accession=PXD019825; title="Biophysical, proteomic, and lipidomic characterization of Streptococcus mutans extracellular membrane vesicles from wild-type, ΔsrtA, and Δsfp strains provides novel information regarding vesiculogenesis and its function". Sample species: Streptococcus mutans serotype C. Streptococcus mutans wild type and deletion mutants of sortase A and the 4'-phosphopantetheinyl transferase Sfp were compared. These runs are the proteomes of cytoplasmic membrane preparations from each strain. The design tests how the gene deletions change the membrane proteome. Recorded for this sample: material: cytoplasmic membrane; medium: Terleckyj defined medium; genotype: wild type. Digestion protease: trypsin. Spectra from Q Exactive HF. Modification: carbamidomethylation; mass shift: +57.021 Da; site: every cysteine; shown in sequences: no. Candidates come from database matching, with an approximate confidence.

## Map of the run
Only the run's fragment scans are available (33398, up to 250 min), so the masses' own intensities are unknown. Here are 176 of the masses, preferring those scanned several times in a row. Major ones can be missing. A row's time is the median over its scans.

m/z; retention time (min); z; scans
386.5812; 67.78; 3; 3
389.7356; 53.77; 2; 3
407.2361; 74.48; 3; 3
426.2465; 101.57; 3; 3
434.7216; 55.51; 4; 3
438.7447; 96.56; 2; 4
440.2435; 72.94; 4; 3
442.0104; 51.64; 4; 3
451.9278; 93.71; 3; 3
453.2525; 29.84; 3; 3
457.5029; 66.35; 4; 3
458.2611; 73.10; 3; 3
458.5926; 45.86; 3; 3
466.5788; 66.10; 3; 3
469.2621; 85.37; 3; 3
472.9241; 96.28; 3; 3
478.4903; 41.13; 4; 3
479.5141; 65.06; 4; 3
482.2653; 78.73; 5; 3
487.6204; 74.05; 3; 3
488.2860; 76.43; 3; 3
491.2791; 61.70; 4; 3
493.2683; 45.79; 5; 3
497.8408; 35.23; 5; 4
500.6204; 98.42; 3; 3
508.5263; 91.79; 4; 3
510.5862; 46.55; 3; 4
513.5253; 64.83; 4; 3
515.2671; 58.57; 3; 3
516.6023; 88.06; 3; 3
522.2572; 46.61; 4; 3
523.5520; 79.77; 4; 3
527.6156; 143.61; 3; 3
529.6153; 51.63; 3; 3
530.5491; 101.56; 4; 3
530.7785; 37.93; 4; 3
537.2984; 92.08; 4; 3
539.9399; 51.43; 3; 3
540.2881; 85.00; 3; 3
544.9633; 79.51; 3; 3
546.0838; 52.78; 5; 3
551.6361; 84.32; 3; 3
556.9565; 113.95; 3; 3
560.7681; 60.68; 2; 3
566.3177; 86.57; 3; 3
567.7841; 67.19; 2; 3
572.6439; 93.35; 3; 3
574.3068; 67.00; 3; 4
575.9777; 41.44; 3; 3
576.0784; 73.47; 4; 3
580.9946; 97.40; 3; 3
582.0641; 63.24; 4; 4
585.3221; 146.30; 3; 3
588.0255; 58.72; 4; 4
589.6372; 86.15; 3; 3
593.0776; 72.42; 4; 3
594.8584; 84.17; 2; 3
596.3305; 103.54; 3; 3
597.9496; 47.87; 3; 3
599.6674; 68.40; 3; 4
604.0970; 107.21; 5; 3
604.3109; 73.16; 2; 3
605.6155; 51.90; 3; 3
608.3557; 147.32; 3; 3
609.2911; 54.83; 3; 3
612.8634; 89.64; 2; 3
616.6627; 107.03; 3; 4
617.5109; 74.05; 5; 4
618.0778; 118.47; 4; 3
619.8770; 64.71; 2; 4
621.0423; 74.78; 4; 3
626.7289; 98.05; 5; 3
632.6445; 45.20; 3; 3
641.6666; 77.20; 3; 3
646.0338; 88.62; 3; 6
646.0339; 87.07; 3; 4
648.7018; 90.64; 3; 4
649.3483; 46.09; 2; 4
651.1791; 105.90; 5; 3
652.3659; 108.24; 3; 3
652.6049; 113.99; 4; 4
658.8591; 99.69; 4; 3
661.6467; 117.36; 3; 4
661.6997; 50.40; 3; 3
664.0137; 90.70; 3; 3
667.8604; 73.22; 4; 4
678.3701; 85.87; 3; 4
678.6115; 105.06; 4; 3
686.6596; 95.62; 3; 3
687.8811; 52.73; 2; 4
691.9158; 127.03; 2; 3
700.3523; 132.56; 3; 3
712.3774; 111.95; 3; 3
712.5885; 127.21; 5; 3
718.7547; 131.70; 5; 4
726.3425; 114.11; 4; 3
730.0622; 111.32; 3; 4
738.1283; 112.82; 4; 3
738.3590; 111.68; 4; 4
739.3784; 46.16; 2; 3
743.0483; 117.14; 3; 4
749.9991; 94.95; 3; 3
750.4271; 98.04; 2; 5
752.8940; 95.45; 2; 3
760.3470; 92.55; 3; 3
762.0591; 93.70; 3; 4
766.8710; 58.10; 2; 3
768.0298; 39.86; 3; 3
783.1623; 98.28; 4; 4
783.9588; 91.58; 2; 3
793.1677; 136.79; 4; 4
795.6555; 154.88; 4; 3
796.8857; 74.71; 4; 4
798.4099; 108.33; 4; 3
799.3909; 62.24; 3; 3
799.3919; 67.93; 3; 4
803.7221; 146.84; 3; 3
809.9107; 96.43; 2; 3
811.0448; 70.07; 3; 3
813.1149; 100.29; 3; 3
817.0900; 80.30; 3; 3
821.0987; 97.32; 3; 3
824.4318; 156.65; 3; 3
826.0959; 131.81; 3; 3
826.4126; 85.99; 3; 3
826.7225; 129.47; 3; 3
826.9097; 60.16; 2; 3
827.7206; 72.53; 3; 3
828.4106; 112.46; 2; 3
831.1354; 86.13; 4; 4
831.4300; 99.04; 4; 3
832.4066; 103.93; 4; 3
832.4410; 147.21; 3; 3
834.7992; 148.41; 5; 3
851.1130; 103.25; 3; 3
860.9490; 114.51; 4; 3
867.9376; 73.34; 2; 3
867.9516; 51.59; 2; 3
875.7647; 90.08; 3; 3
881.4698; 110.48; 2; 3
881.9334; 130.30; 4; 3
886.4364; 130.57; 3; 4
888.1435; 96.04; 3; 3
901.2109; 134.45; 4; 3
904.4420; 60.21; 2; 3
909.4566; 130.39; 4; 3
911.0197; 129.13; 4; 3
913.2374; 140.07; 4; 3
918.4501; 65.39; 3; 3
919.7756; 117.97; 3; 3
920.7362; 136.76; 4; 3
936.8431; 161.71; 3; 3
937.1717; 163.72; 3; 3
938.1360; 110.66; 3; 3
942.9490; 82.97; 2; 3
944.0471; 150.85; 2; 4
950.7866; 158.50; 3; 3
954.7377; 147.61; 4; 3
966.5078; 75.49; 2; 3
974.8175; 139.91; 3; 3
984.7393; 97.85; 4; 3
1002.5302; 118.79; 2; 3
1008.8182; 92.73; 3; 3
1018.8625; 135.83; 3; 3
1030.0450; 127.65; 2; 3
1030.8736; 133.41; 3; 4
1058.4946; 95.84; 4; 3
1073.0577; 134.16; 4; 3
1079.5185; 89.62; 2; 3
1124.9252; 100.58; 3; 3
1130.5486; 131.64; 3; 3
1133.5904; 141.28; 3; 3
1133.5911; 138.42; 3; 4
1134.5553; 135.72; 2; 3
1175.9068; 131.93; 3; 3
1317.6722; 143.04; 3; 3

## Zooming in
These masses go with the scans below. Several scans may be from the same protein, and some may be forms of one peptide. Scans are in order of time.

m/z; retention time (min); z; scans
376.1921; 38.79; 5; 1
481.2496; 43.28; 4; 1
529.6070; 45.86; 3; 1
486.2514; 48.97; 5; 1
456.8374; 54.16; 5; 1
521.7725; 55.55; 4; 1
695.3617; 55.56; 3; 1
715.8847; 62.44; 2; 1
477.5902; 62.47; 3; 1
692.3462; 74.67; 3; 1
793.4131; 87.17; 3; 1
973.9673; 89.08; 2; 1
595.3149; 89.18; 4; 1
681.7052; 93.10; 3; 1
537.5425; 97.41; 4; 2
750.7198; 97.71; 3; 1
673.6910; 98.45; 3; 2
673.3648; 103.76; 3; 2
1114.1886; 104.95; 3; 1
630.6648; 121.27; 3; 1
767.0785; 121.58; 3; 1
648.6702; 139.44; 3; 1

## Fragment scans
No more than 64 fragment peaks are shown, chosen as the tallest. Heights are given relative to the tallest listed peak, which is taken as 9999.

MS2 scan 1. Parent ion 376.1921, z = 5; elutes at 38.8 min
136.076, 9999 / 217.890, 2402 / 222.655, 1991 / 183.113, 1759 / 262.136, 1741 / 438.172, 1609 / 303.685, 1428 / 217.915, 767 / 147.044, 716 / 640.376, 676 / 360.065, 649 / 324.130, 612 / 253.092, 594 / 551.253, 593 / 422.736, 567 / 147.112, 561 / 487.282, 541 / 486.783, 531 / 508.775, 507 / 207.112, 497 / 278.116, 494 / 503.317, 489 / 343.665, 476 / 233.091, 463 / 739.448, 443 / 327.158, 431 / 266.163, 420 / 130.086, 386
Labelled peaks:
147.112  y1 +K
262.136  y2 +D
503.317  y4 +KL
640.376  y5 +H
739.448  y6 +V
508.775  y8^2 +YN
130.086  y1-NH3
207.112  a2
253.092  int DH
266.163  int HK
324.130  int ADH
438.172  int ADHN
136.076  imm. Y
Candidates:
#1 YADHNLFYNVHKLDK: 90%
Source protein: a variant or close relative of Ferredoxin--NADP reductase (SMU_869, Q8DUN5)

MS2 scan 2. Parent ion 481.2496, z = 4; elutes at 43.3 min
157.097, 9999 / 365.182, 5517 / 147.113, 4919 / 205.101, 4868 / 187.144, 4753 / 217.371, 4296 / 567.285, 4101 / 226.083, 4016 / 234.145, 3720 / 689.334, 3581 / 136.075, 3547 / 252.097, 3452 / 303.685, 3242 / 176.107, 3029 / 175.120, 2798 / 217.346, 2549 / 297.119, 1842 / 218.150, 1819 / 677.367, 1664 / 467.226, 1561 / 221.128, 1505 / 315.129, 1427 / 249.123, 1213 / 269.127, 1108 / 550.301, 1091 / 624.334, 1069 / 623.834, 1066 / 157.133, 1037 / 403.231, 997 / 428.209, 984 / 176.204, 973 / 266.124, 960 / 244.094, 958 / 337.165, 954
Labelled peaks:
147.113  y1 +K
234.145  y2 +S
689.334  y6
567.285  y10^2
623.834  y11^2 +I
244.094  b2 +EN
315.129  b3 +A
428.209  b4 +I
226.083  b2-H2O
297.119  b3-H2O
624.334  y11^2 isotope
Candidates:
#1 ENAIFTITTNKGNHFSK: 99%
Source protein: Ferredoxin--NADP reductase (SMU_869, Q8DUN5)

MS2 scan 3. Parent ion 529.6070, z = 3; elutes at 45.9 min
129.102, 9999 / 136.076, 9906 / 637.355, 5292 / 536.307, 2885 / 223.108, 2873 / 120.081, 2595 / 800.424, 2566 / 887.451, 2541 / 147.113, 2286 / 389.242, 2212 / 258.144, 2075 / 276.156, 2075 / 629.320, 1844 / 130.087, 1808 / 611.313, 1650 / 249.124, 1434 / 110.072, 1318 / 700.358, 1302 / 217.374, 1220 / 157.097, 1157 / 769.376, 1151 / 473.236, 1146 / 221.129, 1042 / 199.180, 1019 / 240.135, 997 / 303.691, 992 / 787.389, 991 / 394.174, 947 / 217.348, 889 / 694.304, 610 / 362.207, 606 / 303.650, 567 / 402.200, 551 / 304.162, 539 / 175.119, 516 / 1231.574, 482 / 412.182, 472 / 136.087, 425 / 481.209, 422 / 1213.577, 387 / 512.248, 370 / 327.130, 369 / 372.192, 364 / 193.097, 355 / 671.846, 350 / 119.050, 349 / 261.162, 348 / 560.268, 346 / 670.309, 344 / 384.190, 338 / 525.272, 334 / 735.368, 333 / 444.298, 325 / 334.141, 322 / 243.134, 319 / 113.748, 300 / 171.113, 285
Labelled peaks:
147.113  y1 +K
276.156  y2 +E
389.242  y3 +L
536.307  y4 +F
637.355  y5 +T
800.424  y6 +Y
887.451  y7 +S
1231.574  y11
157.097  b2 +VG
629.320  b7
700.358  b8 +A
787.389  b9 +S
130.087  y1-NH3
258.144  y2-H2O
1213.577  y11-H2O
735.368  y14-H2O^2
611.313  b7-H2O
769.376  b9-H2O
129.102  a2
221.129  int TF-CO
243.134  int LE
249.124  int TF
261.162  int FL
362.207  int TFL
402.200  int KN(+0.98)GT
525.272  int YTFL
120.081  imm. F
136.076  imm. Y
Candidates:
#1 VGAKN(+0.98)GTASYTFLEK: 95%
Source protein: ABC transporter substrate-binding protein/permease (IGS65_004085, A0AAX1K5A2)

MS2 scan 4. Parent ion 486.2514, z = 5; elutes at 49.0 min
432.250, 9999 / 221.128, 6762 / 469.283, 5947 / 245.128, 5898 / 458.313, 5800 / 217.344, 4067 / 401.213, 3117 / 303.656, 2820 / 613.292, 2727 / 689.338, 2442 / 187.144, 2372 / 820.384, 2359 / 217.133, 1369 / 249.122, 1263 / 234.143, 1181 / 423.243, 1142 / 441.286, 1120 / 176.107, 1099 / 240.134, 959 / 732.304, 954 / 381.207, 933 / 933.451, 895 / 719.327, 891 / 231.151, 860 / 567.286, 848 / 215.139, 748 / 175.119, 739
Compared with scan 2, this peptide measures about 505.25 Da heavier. Recurring here: scan 2's y2, y6 and y10^2. Moved by the same mass: that scan's b3 to 820.384 (b7 here), b4 to 933.451 (b8 here).
Labelled peaks:
234.143  y2 +SK
381.207  y3 +F
689.338  y6 +GNH
567.286  y10^2
249.122  b2 +TF
820.384  b7
933.451  b8 +I
732.304  b6-NH3
221.128  a2
401.213  int TNKG
Candidates:
#1 TFEKENAIFTITTNKGNHFSK: 90%
Source protein: Ferredoxin--NADP reductase (SMU_869, Q8DUN5)

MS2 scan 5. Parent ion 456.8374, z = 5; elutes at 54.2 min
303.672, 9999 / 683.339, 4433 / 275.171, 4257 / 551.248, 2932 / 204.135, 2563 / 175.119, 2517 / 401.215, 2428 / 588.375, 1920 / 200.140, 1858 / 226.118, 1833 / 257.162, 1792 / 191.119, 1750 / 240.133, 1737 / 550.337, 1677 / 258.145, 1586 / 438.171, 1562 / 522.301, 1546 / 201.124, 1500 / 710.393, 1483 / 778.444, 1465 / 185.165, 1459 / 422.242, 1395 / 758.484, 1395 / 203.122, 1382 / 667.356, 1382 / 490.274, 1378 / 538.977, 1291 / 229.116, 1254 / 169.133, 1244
Labelled peaks:
204.135  y2 +GK
275.171  y3 +A
422.242  y4 +F
550.337  y5 +K
778.444  y7 +LD
522.301  y9^2 +HK
710.393  y12^2 +YNV
257.162  y3-H2O
258.145  y3-NH3
Candidates:
#1 YADHNLFYNVHKLDKFAGK: 90%
Source protein: a variant or close relative of Ferredoxin--NADP reductase (SMU_869, Q8DUN5)

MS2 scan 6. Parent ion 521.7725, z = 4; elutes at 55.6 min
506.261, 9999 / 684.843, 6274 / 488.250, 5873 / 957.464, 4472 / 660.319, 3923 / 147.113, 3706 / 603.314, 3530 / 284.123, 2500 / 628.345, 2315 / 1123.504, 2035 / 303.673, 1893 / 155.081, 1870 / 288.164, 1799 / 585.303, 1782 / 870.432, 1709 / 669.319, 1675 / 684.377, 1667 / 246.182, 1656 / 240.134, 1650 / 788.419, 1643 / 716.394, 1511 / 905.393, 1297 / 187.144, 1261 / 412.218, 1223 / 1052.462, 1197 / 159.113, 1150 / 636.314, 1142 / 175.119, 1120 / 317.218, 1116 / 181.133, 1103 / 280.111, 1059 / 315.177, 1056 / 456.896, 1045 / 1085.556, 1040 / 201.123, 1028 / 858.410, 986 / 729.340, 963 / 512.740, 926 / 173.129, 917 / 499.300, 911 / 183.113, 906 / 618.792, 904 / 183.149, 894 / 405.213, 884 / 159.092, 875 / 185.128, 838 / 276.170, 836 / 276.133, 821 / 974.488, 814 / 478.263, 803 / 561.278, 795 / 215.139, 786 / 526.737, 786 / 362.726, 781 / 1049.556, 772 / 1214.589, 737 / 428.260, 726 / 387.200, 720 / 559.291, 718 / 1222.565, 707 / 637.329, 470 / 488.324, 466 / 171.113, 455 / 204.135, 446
Labelled peaks:
147.113  y1 +K
246.182  y2 +V
317.218  y3 +A
159.113  y3^2
684.377  y6 +YGF
870.432  y8 +GE
957.464  y9 +S
1085.556  y10 +K
1214.589  y11 +E
636.314  y12^2 +G
684.843  y13^2 +P
456.896  y13^3
276.170  b2 +KF
405.213  b3 +E
506.261  b4 +T
603.314  b5 +P
716.394  b6 +I
387.200  b3-H2O
488.250  b4-H2O
585.303  b5-H2O
478.263  a4
155.081  int PG
171.113  int AV
276.133  int GFA
284.123  int PGE
412.218  int PGEK
Candidates:
#1 KFETPIPGEKSGEYGFAVK: 99%
Source protein: ABC transporter substrate-binding protein/permease (IGS65_004085, A0AAX1K5A2)

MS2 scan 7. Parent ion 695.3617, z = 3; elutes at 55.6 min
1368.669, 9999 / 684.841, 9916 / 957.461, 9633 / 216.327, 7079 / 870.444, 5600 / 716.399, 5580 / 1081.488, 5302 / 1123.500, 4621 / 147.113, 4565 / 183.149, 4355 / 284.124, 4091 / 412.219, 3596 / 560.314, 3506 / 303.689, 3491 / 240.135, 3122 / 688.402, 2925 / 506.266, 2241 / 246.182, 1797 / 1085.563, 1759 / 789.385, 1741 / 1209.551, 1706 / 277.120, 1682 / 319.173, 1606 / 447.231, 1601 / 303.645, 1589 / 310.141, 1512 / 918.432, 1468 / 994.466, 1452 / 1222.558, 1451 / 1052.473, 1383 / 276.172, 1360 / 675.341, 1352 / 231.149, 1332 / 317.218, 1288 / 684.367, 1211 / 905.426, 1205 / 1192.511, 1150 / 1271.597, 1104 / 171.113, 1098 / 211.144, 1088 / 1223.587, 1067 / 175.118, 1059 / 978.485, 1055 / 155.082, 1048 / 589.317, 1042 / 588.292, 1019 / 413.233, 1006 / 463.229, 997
The same neutral mass as scan 6, in a different charge state and at about the same time. The peaks in common include scan 6's y1, y2, y3, y6, y8, y9, y10 and y13^2.
Labelled peaks:
147.113  y1 +K
246.182  y2 +V
317.218  y3 +A
684.367  y6 +YGF
870.444  y8 +GE
957.461  y9 +S
1085.563  y10 +K
1368.669  y13 +PGE
684.841  y13^2
978.485  y18^2
276.172  b2 +KF
506.266  b4 +ET
716.399  b6 +PI
688.402  a6
155.082  int PG
171.113  int AV
183.149  int PI-CO
211.144  int PI
277.120  int FE
284.124  int PGE
412.219  int PGEK
Candidates:
#1 KFETPIPGEKSGEYGFAVK: 99%
Source protein: ABC transporter substrate-binding protein/permease (IGS65_004085, A0AAX1K5A2)
Another precursor seems to contribute: VGTSYLEKQYENDLQGSR (3+), giving y1 175.118, y3 319.173, y4 447.231, y5 560.314, y6 675.341, y7 789.385, y8 918.432, y9 1081.488, y10 1209.551

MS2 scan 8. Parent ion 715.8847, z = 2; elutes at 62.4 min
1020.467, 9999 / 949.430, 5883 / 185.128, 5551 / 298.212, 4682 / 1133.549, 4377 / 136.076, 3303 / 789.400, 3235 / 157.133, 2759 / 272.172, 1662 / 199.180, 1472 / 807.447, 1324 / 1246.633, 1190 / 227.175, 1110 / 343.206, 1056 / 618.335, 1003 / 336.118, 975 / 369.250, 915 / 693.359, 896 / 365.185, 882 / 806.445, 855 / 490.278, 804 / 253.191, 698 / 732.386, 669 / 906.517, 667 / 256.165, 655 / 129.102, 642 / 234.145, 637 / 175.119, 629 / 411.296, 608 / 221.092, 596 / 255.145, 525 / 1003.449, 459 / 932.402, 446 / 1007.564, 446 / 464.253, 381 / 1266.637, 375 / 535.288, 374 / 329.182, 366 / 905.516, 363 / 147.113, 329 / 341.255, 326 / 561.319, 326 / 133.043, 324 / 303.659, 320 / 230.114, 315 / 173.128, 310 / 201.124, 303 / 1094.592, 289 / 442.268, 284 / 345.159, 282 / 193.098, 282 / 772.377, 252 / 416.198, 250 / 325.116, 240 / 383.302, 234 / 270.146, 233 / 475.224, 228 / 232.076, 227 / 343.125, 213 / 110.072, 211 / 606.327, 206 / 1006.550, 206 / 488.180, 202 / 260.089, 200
Labelled peaks:
175.119  y1 +R
272.172  y2 +P
343.206  y3 +A
490.278  y4 +F
561.319  y5 +A
618.335  y6 +G
789.400  y8 +GN
949.430  y9 +C
475.224  y9^2
1020.467  y10 +A
1133.549  y11 +I
1246.633  y12 +I
185.128  b2 +AI
298.212  b3 +I
411.296  b4 +I
255.145  y2-NH3
772.377  y8-NH3
932.402  y9-NH3
1003.449  y10-NH3
157.133  a2
383.302  a4
199.180  int II-CO
227.175  int II
232.076  int AC
345.159  int IAC
133.043  imm. C(cam)
Candidates:
#1 AIIIACGNGAFAPR: 99%
Source protein: Ferredoxin--NADP reductase (SMU_869, Q8DUN5)
Another precursor seems to contribute: YGDSTVLSAAVMSK (2+), giving y1 147.113, b2 221.092, y2 234.145, b3 336.118, y3 365.185, y4 464.253, y5 535.288, y6 606.327, y7 693.359, y8 806.445, y9 905.516

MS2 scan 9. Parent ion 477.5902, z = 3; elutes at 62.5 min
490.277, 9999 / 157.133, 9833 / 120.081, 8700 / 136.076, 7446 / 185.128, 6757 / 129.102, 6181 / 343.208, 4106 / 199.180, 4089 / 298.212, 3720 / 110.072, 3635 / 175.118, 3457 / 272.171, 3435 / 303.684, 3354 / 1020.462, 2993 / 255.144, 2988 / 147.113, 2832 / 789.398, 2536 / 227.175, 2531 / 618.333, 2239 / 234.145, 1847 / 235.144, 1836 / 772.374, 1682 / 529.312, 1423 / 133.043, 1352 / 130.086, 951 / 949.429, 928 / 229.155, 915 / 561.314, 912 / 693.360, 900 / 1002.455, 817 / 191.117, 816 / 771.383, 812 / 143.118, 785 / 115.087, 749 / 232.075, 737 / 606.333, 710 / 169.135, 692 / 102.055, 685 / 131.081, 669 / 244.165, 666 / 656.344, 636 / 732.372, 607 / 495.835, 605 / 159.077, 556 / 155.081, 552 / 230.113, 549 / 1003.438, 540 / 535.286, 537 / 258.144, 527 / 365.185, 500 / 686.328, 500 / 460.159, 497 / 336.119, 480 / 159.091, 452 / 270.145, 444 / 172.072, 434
The same neutral mass as scan 8, at another charge and at about the same time. The peaks in common include that scan's y2, y3, y4, y5, y6, y8, y9 and y10.
Labelled peaks:
175.118  y1 +R
272.171  y2 +P
343.208  y3 +A
490.277  y4 +F
561.314  y5 +A
618.333  y6 +G
732.372  y7 +N
789.398  y8 +G
949.429  y9 +C
1020.462  y10 +A
185.128  b2 +AI
298.212  b3 +I
255.144  y2-NH3
772.374  y8-NH3
1003.438  y10-NH3
157.133  a2
172.072  int GN
199.180  int II-CO
227.175  int II
232.075  int AC
120.081  imm. F
133.043  imm. C(cam)
Candidates:
#1 AIIIACGNGAFAPR: 99%
Source protein: Ferredoxin--NADP reductase (SMU_869, Q8DUN5)

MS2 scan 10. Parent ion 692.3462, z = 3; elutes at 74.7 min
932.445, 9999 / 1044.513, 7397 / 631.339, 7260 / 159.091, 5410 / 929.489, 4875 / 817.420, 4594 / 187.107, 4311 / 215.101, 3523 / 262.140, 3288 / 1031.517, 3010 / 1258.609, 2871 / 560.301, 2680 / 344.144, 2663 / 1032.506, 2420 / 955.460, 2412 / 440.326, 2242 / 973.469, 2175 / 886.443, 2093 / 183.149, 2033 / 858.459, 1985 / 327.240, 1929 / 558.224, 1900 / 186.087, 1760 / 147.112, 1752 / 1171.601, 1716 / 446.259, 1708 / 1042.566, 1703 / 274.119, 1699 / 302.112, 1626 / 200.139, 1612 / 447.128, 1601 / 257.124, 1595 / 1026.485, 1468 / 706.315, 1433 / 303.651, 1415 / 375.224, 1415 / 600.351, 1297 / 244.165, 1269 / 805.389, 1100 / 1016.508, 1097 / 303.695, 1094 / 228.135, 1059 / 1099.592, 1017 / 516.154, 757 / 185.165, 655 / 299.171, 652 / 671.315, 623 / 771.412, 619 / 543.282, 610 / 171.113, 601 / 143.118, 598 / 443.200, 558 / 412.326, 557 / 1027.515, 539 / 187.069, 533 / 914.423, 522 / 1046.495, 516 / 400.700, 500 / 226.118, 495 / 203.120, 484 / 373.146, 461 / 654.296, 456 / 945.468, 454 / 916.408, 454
Labelled peaks:
147.112  y1 +K
262.140  y2 +D
375.224  y3 +L
446.259  y4 +A
560.301  y5 +N
631.339  y6 +A
817.420  y7 +W
932.445  y8 +D
1031.517  y9 +V
327.240  b3 +KVV
440.326  b4 +I
600.351  b5 +C
771.412  b8 +GGG
886.443  b9 +D
973.469  b10 +S
1044.513  b11 +A
1258.609  b13 +VD
543.282  y5-NH3
400.700  y7-NH3^2
914.423  y8-H2O
955.460  b10-H2O
412.326  a4
143.118  int AV-CO
171.113  int AV
186.087  int AN
187.107  int VD-CO
215.101  int VD
257.124  int ANA
274.119  int IC
299.171  int NAL
302.112  int DW
443.200  int WANA
159.091  imm. W
Candidates:
#1 KVVICGGGDSAVDWANALDK: 99%
Source protein: Ferredoxin--NADP reductase (SMU_869, Q8DUN5)

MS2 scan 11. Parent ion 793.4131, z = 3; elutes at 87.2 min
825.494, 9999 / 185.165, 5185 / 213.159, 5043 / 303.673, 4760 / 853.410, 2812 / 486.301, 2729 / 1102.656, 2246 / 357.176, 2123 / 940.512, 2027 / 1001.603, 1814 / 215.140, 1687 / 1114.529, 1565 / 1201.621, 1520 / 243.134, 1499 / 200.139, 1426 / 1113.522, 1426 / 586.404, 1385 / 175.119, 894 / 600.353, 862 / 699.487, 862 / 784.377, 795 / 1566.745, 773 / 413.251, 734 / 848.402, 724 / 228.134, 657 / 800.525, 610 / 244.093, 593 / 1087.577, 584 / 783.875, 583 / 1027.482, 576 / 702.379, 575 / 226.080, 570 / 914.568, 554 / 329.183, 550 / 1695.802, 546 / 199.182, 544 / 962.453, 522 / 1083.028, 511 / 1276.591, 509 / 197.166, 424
Labelled peaks:
586.404  y5
699.487  y6 +L
800.525  y7 +T
914.568  y8 +N
1001.603  y9 +S
1102.656  y10 +T
853.410  b7
1113.522  b9 +PY
1276.591  b10 +Y
1114.529  b9 isotope
Candidates:
#1 KIFDFSDPYYTSNTLLAVRK: 90%
Source protein: ABC transporter substrate-binding protein/permease (IGS65_004085, A0AAX1K5A2)
Another precursor seems to contribute: LVIENLEDSYNFDPKNPTLR (3+), giving y1 175.119, b2 213.159, y4 486.301, y7 825.494, y13 1566.745, y14 1695.802

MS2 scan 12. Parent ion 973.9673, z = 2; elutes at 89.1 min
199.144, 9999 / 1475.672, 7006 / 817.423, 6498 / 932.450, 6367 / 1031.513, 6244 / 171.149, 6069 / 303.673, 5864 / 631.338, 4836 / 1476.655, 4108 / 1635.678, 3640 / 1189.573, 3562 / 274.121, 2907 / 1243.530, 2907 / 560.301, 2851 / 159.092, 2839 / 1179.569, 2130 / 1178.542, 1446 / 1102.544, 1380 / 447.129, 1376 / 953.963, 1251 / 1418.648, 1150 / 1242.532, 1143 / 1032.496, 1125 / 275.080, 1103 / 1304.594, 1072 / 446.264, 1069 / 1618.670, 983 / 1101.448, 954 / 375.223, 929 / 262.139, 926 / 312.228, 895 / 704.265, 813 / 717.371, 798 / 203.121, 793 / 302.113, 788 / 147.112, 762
Compared with scan 10, this peptide measures about 128.10 Da lighter. Recurring here: that scan's y2, y3, y4, y5, y6, y7, y8 and y9. Moved by the same mass: scan 10's b3 to 199.144 (b2 here), b4 to 312.228 (b3 here).
Labelled peaks:
147.112  y1 +K
262.139  y2 +D
375.223  y3 +L
446.264  y4 +A
560.301  y5 +N
631.338  y6 +A
817.423  y7 +W
932.450  y8 +D
1031.513  y9 +V
1102.544  y10 +A
1189.573  y11 +S
1304.594  y12 +D
1418.648  y14 +GG
1475.672  y15 +G
1635.678  y16 +C
199.144  b2 +VV
312.228  b3 +I
1618.670  y16-NH3
171.149  a2
274.121  int IC
275.080  int CGG
302.113  int DW
159.092  imm. W
Candidates:
#1 VVICGGGDSAVDWANALDK: 99%
Source protein: Ferredoxin--NADP reductase (SMU_869, Q8DUN5)

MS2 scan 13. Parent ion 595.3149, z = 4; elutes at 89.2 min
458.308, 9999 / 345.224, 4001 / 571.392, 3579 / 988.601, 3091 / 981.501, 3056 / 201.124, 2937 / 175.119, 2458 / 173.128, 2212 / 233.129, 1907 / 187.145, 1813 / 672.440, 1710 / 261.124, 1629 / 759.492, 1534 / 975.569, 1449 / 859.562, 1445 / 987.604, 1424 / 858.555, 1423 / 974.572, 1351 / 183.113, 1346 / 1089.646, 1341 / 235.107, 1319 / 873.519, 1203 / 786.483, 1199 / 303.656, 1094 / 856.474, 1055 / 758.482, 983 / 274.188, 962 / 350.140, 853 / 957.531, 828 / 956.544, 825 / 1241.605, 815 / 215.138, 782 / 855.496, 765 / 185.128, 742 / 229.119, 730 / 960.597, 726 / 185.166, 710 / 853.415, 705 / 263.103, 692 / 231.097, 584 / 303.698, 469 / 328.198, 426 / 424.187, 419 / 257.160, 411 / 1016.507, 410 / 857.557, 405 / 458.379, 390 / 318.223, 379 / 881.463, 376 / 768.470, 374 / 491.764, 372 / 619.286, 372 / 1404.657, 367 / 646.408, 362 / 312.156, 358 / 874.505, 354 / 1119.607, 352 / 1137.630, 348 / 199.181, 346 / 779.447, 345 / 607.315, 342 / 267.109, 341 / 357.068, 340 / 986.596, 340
Labelled peaks:
175.119  y1 +R
274.188  y2 +V
345.224  y3 +A
458.308  y4 +L
571.392  y5 +L
672.440  y6 +T
786.483  y7 +N
873.519  y8 +S
974.572  y9 +T
1137.630  y10 +Y
779.447  b6
981.501  b8 +SD
1241.605  b10 +PY
257.160  y2-NH3
328.198  y3-NH3
768.470  y7-H2O
855.496  y8-H2O
956.544  y9-H2O
957.531  y9-NH3
1119.607  y10-H2O
185.128  int LA
187.145  int TL-CO
215.138  int TL
233.129  int PY-CO
235.107  int FS
261.124  int PY
263.103  int FD
424.187  int PYY
975.569  y9 isotope
Candidates:
#1 KKIFDFSDPYYTSNTLLAVR: 99%
Source protein: ABC transporter substrate-binding protein/permease (IGS65_004085, A0AAX1K5A2)

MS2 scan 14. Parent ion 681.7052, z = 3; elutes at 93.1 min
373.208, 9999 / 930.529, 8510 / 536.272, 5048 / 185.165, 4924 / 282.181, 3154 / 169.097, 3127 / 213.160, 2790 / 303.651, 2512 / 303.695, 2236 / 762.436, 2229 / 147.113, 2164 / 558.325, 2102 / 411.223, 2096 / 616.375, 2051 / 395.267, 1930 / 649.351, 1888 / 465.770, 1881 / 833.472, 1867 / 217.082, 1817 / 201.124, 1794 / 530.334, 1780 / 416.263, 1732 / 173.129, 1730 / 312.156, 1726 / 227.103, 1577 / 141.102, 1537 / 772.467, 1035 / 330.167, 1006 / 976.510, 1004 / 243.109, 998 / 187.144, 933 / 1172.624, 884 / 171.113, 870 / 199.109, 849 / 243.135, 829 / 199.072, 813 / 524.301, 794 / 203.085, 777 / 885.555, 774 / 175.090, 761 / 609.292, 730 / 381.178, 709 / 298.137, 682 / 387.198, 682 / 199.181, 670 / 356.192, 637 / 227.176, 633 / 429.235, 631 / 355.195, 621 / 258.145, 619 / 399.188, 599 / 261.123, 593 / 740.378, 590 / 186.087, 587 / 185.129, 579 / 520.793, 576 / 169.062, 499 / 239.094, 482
Labelled peaks:
147.113  y1 +K
373.208  y3 +PE
536.272  y4 +Y
649.351  y5 +L
762.436  y6 +I
833.472  y7 +A
930.529  y8 +P
465.770  y8^2
1172.624  y11 +GGQ
213.160  b2 +VI
429.235  b4 +ES
258.145  y2-H2O
355.195  y3-H2O
520.793  y9-H2O^2
411.223  b4-H2O
524.301  b5-H2O
740.378  b7-H2O
185.165  a2
141.102  int PA-CO
169.097  int PA
171.113  int LG
173.129  int SL-CO
185.129  int AI
186.087  int GQ
199.072  int ES-H2O
199.109  int PE-CO
199.181  int IL-CO
201.124  int SL
217.082  int ES
227.103  int PE
227.176  int IL
243.109  int GGQ
243.135  int IE
261.123  int YP
282.181  int PAI
312.156  int IES-H2O
330.167  int IES
356.192  int LGGQ
395.267  int PAIL
558.325  int PAILY
Candidates:
#1 VIESLSELGGQPAILYPEK: 99%
Source protein: Ferredoxin--NADP reductase (SMU_869, Q8DUN5)

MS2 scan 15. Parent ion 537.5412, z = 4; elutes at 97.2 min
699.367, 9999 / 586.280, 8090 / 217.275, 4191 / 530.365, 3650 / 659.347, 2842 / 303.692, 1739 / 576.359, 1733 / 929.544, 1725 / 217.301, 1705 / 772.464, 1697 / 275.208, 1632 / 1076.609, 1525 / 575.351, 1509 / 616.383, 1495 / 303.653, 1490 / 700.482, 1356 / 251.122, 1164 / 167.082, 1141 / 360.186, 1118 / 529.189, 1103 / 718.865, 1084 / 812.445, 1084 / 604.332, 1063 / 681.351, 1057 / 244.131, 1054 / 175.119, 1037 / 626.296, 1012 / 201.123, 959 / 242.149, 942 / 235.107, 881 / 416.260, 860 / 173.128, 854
Labelled peaks:
275.208  y2 +KK
530.365  y5 +AAL
700.482  y7 +GL
929.544  y9 +NN(+0.98)
1076.609  y10 +F
604.332  y11^2 +M
360.186  b4
586.280  b6 +PE
699.367  b7 +L
812.445  b8 +I
681.351  b7-H2O
242.149  int IQ
Candidates:
#1 KGSSPELIQMFNN(+0.98)GLAALKK: 85%
#2 KGSSPELIQMFN(+0.98)NGLAALKK: 15%
The peaks do not settle the modification site.
Source protein: ABC transporter substrate-binding protein/permease (IGS65_004085, A0AAX1K5A2)

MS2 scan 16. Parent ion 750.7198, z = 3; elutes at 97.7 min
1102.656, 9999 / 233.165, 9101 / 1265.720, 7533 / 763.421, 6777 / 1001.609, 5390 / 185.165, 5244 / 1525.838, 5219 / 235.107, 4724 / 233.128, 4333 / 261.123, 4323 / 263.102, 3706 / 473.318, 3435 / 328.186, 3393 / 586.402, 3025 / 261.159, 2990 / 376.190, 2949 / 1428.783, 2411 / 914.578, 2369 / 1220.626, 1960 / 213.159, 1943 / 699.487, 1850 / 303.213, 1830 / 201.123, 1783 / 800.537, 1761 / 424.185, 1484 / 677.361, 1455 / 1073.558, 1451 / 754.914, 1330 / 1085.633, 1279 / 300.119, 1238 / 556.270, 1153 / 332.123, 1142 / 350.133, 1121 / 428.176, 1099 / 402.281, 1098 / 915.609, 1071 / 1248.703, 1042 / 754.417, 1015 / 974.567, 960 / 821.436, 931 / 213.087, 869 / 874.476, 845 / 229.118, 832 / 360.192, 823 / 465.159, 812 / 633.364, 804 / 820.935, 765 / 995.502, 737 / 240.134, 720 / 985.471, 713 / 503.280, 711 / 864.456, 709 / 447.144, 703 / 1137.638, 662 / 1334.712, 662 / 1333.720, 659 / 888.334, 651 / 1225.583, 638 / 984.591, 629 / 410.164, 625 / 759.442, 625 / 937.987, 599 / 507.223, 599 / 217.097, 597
Relative to scan 11, the neutral mass is about 128.08 Da lighter. Shared peaks include that scan's y5, y6, y7, y8, y9 and y10.
Labelled peaks:
303.213  y2 +RK
402.281  y3 +V
473.318  y4 +A
586.402  y5 +L
699.487  y6 +L
800.537  y7 +T
914.578  y8 +N
1001.609  y9 +S
1102.656  y10 +T
1265.720  y11 +Y
633.364  y11^2
1428.783  y12 +Y
1525.838  y13 +P
763.421  y13^2
820.935  y14^2 +D
864.456  y15^2 +S
937.987  y16^2 +F
995.502  y17^2 +D
261.159  b2 +IF
376.190  b3 +D
984.591  y9-NH3
1085.633  y10-NH3
1248.703  y11-NH3
754.417  y13-H2O^2
754.914  y13-NH3^2
233.165  a2
213.087  int DP
217.097  int FS-H2O
233.128  int PY-CO
235.107  int FS
261.123  int PY
263.102  int FD
300.119  int SDP
332.123  int DFS-H2O
350.133  int DFS
424.185  int PYY
465.159  int DFSD
821.436  y14^2 isotope
Candidates:
#1 IFDFSDPYYTSNTLLAVRK: 99%
Source protein: ABC transporter substrate-binding protein/permease (IGS65_004085, A0AAX1K5A2)
Another precursor seems to contribute: VIDLPSDQKPYVYFIFAQDQKDLQK (4+), giving b2 213.159, b3 328.186, y4 503.280, y9 1073.558, y10 1220.626

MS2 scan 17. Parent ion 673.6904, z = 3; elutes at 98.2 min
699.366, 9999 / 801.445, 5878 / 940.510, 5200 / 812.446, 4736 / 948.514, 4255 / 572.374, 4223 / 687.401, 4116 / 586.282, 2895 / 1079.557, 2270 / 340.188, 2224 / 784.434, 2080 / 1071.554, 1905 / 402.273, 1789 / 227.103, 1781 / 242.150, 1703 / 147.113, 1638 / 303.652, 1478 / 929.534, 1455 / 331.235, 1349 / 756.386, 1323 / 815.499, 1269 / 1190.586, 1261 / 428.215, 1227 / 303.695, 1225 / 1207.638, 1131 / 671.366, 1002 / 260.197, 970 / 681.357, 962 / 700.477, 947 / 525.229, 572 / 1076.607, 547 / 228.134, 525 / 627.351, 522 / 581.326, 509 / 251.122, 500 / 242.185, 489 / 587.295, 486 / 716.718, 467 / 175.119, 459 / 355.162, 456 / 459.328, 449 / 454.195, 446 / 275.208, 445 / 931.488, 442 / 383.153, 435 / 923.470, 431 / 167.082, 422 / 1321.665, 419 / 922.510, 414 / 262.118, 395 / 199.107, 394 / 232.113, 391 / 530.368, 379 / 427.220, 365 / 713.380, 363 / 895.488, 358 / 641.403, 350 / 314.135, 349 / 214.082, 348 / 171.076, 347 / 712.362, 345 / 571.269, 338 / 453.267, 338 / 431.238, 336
Compared with scan 15, the neutral mass is about 128.09 Da lighter. Shared peaks include scan 15's b6, b7 and b8. Shifted by that mass: scan 15's y5 to 402.273 (y4 here), y9 to 801.445 (y8 here), y10 to 948.514 (y9 here).
Labelled peaks:
147.113  y1 +K
260.197  y2 +L
331.235  y3 +A
402.273  y4 +A
572.374  y6 +GL
687.401  y7 +N(+0.98)
801.445  y8 +N
948.514  y9 +F
1079.557  y10 +M
586.282  b6
699.366  b7 +L
812.446  b8 +I
940.510  b9 +Q
1071.554  b10 +M
242.185  y2-H2O
931.488  y9-NH3
1190.586  y11-NH3
681.357  b7-H2O
922.510  b9-H2O
199.107  int PE-CO
227.103  int PE
242.150  int IQ
262.118  int FN
314.135  int SPE
340.188  int PEL
427.220  int SPEL
453.267  int PELI
581.326  int PELIQ
Candidates:
#1 KGSSPELIQMFNN(+0.98)GLAALK: 99%
Source protein: ABC transporter substrate-binding protein/permease (IGS65_004085, A0AAX1K5A2)

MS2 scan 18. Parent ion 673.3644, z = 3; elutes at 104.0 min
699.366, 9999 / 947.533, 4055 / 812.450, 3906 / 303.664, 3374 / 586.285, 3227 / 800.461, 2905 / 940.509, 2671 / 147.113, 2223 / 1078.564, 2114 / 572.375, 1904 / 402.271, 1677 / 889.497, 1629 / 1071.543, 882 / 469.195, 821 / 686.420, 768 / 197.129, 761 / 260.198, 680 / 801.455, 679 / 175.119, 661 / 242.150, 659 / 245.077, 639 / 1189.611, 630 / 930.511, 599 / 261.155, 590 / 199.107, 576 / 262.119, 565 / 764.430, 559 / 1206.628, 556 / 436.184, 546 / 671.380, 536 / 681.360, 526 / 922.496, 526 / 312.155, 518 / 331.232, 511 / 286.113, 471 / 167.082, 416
Compared with scan 17, the neutral mass is about 0.98 Da lighter. The peaks in common include that scan's b8, b9, b10, y1, y2, y3, y4 and y6. Moved by the same mass: that scan's y7 to 686.420, y8 to 800.461, y9 to 947.533, y10 to 1078.564.
Labelled peaks:
147.113  y1 +K
260.198  y2 +L
331.232  y3 +A
402.271  y4 +A
572.375  y6 +GL
686.420  y7 +N
800.461  y8 +N
947.533  y9 +F
1078.564  y10 +M
1206.628  y11 +Q
586.285  b6
699.366  b7 +L
812.450  b8 +I
940.509  b9 +Q
1071.543  b10 +M
930.511  y9-NH3
1189.611  y11-NH3
681.360  b7-H2O
922.496  b9-H2O
242.150  int IQ
262.119  int FN
286.113  int NNG
Candidates:
#1 KGSSPELIQMFNNGLAALK: 99%
Source protein: ABC transporter substrate-binding protein/permease (IGS65_004085, A0AAX1K5A2)

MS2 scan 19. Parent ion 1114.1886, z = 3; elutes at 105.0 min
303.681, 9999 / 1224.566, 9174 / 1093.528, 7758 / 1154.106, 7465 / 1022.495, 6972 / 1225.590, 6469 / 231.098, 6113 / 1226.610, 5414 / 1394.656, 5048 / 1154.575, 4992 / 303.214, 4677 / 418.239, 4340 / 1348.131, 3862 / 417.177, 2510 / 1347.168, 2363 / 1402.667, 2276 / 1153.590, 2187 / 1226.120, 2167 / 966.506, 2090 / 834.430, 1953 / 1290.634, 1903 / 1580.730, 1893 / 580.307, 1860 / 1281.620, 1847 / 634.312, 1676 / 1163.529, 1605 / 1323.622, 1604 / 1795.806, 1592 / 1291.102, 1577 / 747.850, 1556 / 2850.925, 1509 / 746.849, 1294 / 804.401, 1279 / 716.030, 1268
Labelled peaks:
303.214  y2 +RK
418.239  y3 +D
634.312  y5 +TD
834.430  y7 +SI
1022.495  y9 +GM
1093.528  y10 +A
1224.566  y11 +M
1323.622  y12 +V
1394.656  y13 +A
1580.730  y15 +AD
1795.806  y17 +SQ
1290.634  y25^2
1348.131  y26^2 +D
231.098  b2 +TE
746.849  y14-NH3^2
1281.620  y25-H2O^2
417.177  int PGFD
Candidates:
#1 TENPGFDAALNTVQSSQADAVMAGMSITDDRK: 90%
Source protein: ABC transporter substrate-binding protein/permease (IGS65_004085, A0AAX1K5A2)

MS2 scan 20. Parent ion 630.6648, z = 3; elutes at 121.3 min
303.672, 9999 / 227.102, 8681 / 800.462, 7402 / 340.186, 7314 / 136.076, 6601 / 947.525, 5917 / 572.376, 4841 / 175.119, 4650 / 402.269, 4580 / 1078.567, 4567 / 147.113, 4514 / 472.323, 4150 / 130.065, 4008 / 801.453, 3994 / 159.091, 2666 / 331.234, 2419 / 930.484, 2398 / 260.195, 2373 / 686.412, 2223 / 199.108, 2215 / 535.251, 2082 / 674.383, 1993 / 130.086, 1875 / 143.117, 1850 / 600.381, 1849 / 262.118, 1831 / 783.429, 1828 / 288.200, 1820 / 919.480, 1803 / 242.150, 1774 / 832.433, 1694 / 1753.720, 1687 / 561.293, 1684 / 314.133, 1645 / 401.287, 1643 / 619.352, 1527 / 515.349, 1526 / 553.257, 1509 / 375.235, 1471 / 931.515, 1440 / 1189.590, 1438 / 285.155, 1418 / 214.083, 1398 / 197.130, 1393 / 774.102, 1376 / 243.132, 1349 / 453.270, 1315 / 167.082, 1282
Against scan 18, the neutral mass is about 128.10 Da lighter. The peaks in common include scan 18's y2, y3, y4, y6, y7, y8, y9 and y10.
Labelled peaks:
147.113  y1 +K
260.195  y2 +L
331.234  y3 +A
402.269  y4 +A
515.349  y5 +L
572.376  y6 +G
686.412  y7 +N
800.462  y8 +N
947.525  y9 +F
1078.567  y10 +M
130.086  y1-NH3
783.429  y8-NH3
1189.590  y11-NH3
214.083  b3-H2O
553.257  b6-H2O
242.150  int GLA
285.155  int NGL
314.133  int SPE
340.186  int PEL
453.270  int PELI
Candidates:
#1 GSSPELIQMFNNGLAALK: 99%
Source protein: ABC transporter substrate-binding protein/permease (IGS65_004085, A0AAX1K5A2)

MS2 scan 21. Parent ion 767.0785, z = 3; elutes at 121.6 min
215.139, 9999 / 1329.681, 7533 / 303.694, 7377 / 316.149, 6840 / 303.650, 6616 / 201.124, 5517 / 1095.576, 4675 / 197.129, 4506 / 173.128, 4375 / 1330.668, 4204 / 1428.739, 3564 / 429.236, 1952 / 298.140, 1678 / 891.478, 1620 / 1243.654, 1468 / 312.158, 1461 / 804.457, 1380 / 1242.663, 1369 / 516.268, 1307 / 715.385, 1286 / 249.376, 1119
Labelled peaks:
804.457  y7
891.478  y8 +S
1095.576  y10 +GF
1242.663  y11 +F
1329.681  y12 +S
1428.739  y13 +V
312.158  b3-H2O
1243.654  b12-H2O
215.139  a2
173.128  int LS-CO
201.124  int LS
298.140  int SLD-H2O
316.149  int SLD
429.236  int LSLD
Candidates:
#1 ELSLDSLIVSFGFSTSNKNLK: 90%
Source protein: Ferredoxin--NADP reductase (SMU_869, Q8DUN5)

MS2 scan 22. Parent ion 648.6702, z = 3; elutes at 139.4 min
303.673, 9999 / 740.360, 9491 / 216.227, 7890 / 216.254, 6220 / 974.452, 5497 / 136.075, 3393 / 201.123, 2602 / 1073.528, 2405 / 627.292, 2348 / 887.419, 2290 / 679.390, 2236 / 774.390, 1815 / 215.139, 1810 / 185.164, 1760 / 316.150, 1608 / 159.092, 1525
Compared with scan 21, the neutral mass is about 355.22 Da lighter. Moved by the same mass: scan 21's y10 to 740.360 (y7 here), y11 to 887.419 (y8 here), y12 to 974.452 (y9 here), y13 to 1073.528 (y10 here).
Labelled peaks:
740.360  y7
887.419  y8 +F
974.452  y9 +S
1073.528  y10 +V
627.292  b6-H2O
215.139  a2
316.150  int SLD
Candidates:
#1 ELSLDSLIVSFGFSTSNK: 60%
#2 none of these: 40%
Source protein: Ferredoxin--NADP reductase (SMU_869, Q8DUN5), if the peptide is right

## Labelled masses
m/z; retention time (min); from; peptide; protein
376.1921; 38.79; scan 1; YADHNLFYNVHKLDK; a variant or close relative of SMU_869
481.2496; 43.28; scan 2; ENAIFTITTNKGNHFSK; SMU_869
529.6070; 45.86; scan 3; VGAKN(+0.98)GTASYTFLEK; ABC transporter substrate-binding protein/permease (A0AAX1K5A2)
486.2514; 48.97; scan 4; TFEKENAIFTITTNKGNHFSK; SMU_869
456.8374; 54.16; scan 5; YADHNLFYNVHKLDKFAGK; a variant or close relative of SMU_869
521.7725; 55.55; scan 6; KFETPIPGEKSGEYGFAVK; ABC transporter substrate-binding protein/permease (A0AAX1K5A2)
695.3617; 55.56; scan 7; KFETPIPGEKSGEYGFAVK; ABC transporter substrate-binding protein/permease (A0AAX1K5A2)
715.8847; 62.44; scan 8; AIIIACGNGAFAPR; SMU_869
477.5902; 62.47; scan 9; AIIIACGNGAFAPR; SMU_869
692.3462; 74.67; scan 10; KVVICGGGDSAVDWANALDK; SMU_869
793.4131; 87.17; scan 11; KIFDFSDPYYTSNTLLAVRK; ABC transporter substrate-binding protein/permease (A0AAX1K5A2)
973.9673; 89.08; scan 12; VVICGGGDSAVDWANALDK; SMU_869
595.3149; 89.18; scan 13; KKIFDFSDPYYTSNTLLAVR; ABC transporter substrate-binding protein/permease (A0AAX1K5A2)
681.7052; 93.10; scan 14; VIESLSELGGQPAILYPEK; SMU_869
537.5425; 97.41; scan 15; KGSSPELIQMFNN(+0.98)GLAALKK (site uncertain); ABC transporter substrate-binding protein/permease (A0AAX1K5A2)
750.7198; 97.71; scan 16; IFDFSDPYYTSNTLLAVRK; ABC transporter substrate-binding protein/permease (A0AAX1K5A2)
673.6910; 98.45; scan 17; KGSSPELIQMFNN(+0.98)GLAALK; ABC transporter substrate-binding protein/permease (A0AAX1K5A2)
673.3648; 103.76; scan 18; KGSSPELIQMFNNGLAALK; ABC transporter substrate-binding protein/permease (A0AAX1K5A2)
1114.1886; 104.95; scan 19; TENPGFDAALNTVQSSQADAVMAGMSITDDRK; ABC transporter substrate-binding protein/permease (A0AAX1K5A2)
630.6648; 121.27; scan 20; GSSPELIQMFNNGLAALK; ABC transporter substrate-binding protein/permease (A0AAX1K5A2)
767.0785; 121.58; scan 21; ELSLDSLIVSFGFSTSNKNLK; SMU_869
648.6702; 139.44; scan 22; ELSLDSLIVSFGFSTSNK (uncertain); SMU_869, if the peptide is right

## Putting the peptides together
- Scans 1, 2, 4, 5, 8, 9, 10, 12, 14 and 21: 9 peptides of Ferredoxin--NADP reductase (SMU_869, Q8DUN5) or of its close relatives. Scan 22 may belong here too.
- Scans 3, 6, 7, 11, 13, 15, 16, 17, 18, 19 and 20: 9 peptides of ABC transporter substrate-binding protein/permease (IGS65_004085, A0AAX1K5A2). These scans cover residues 316-367, 382-396 and 442-480 of its 728 residues.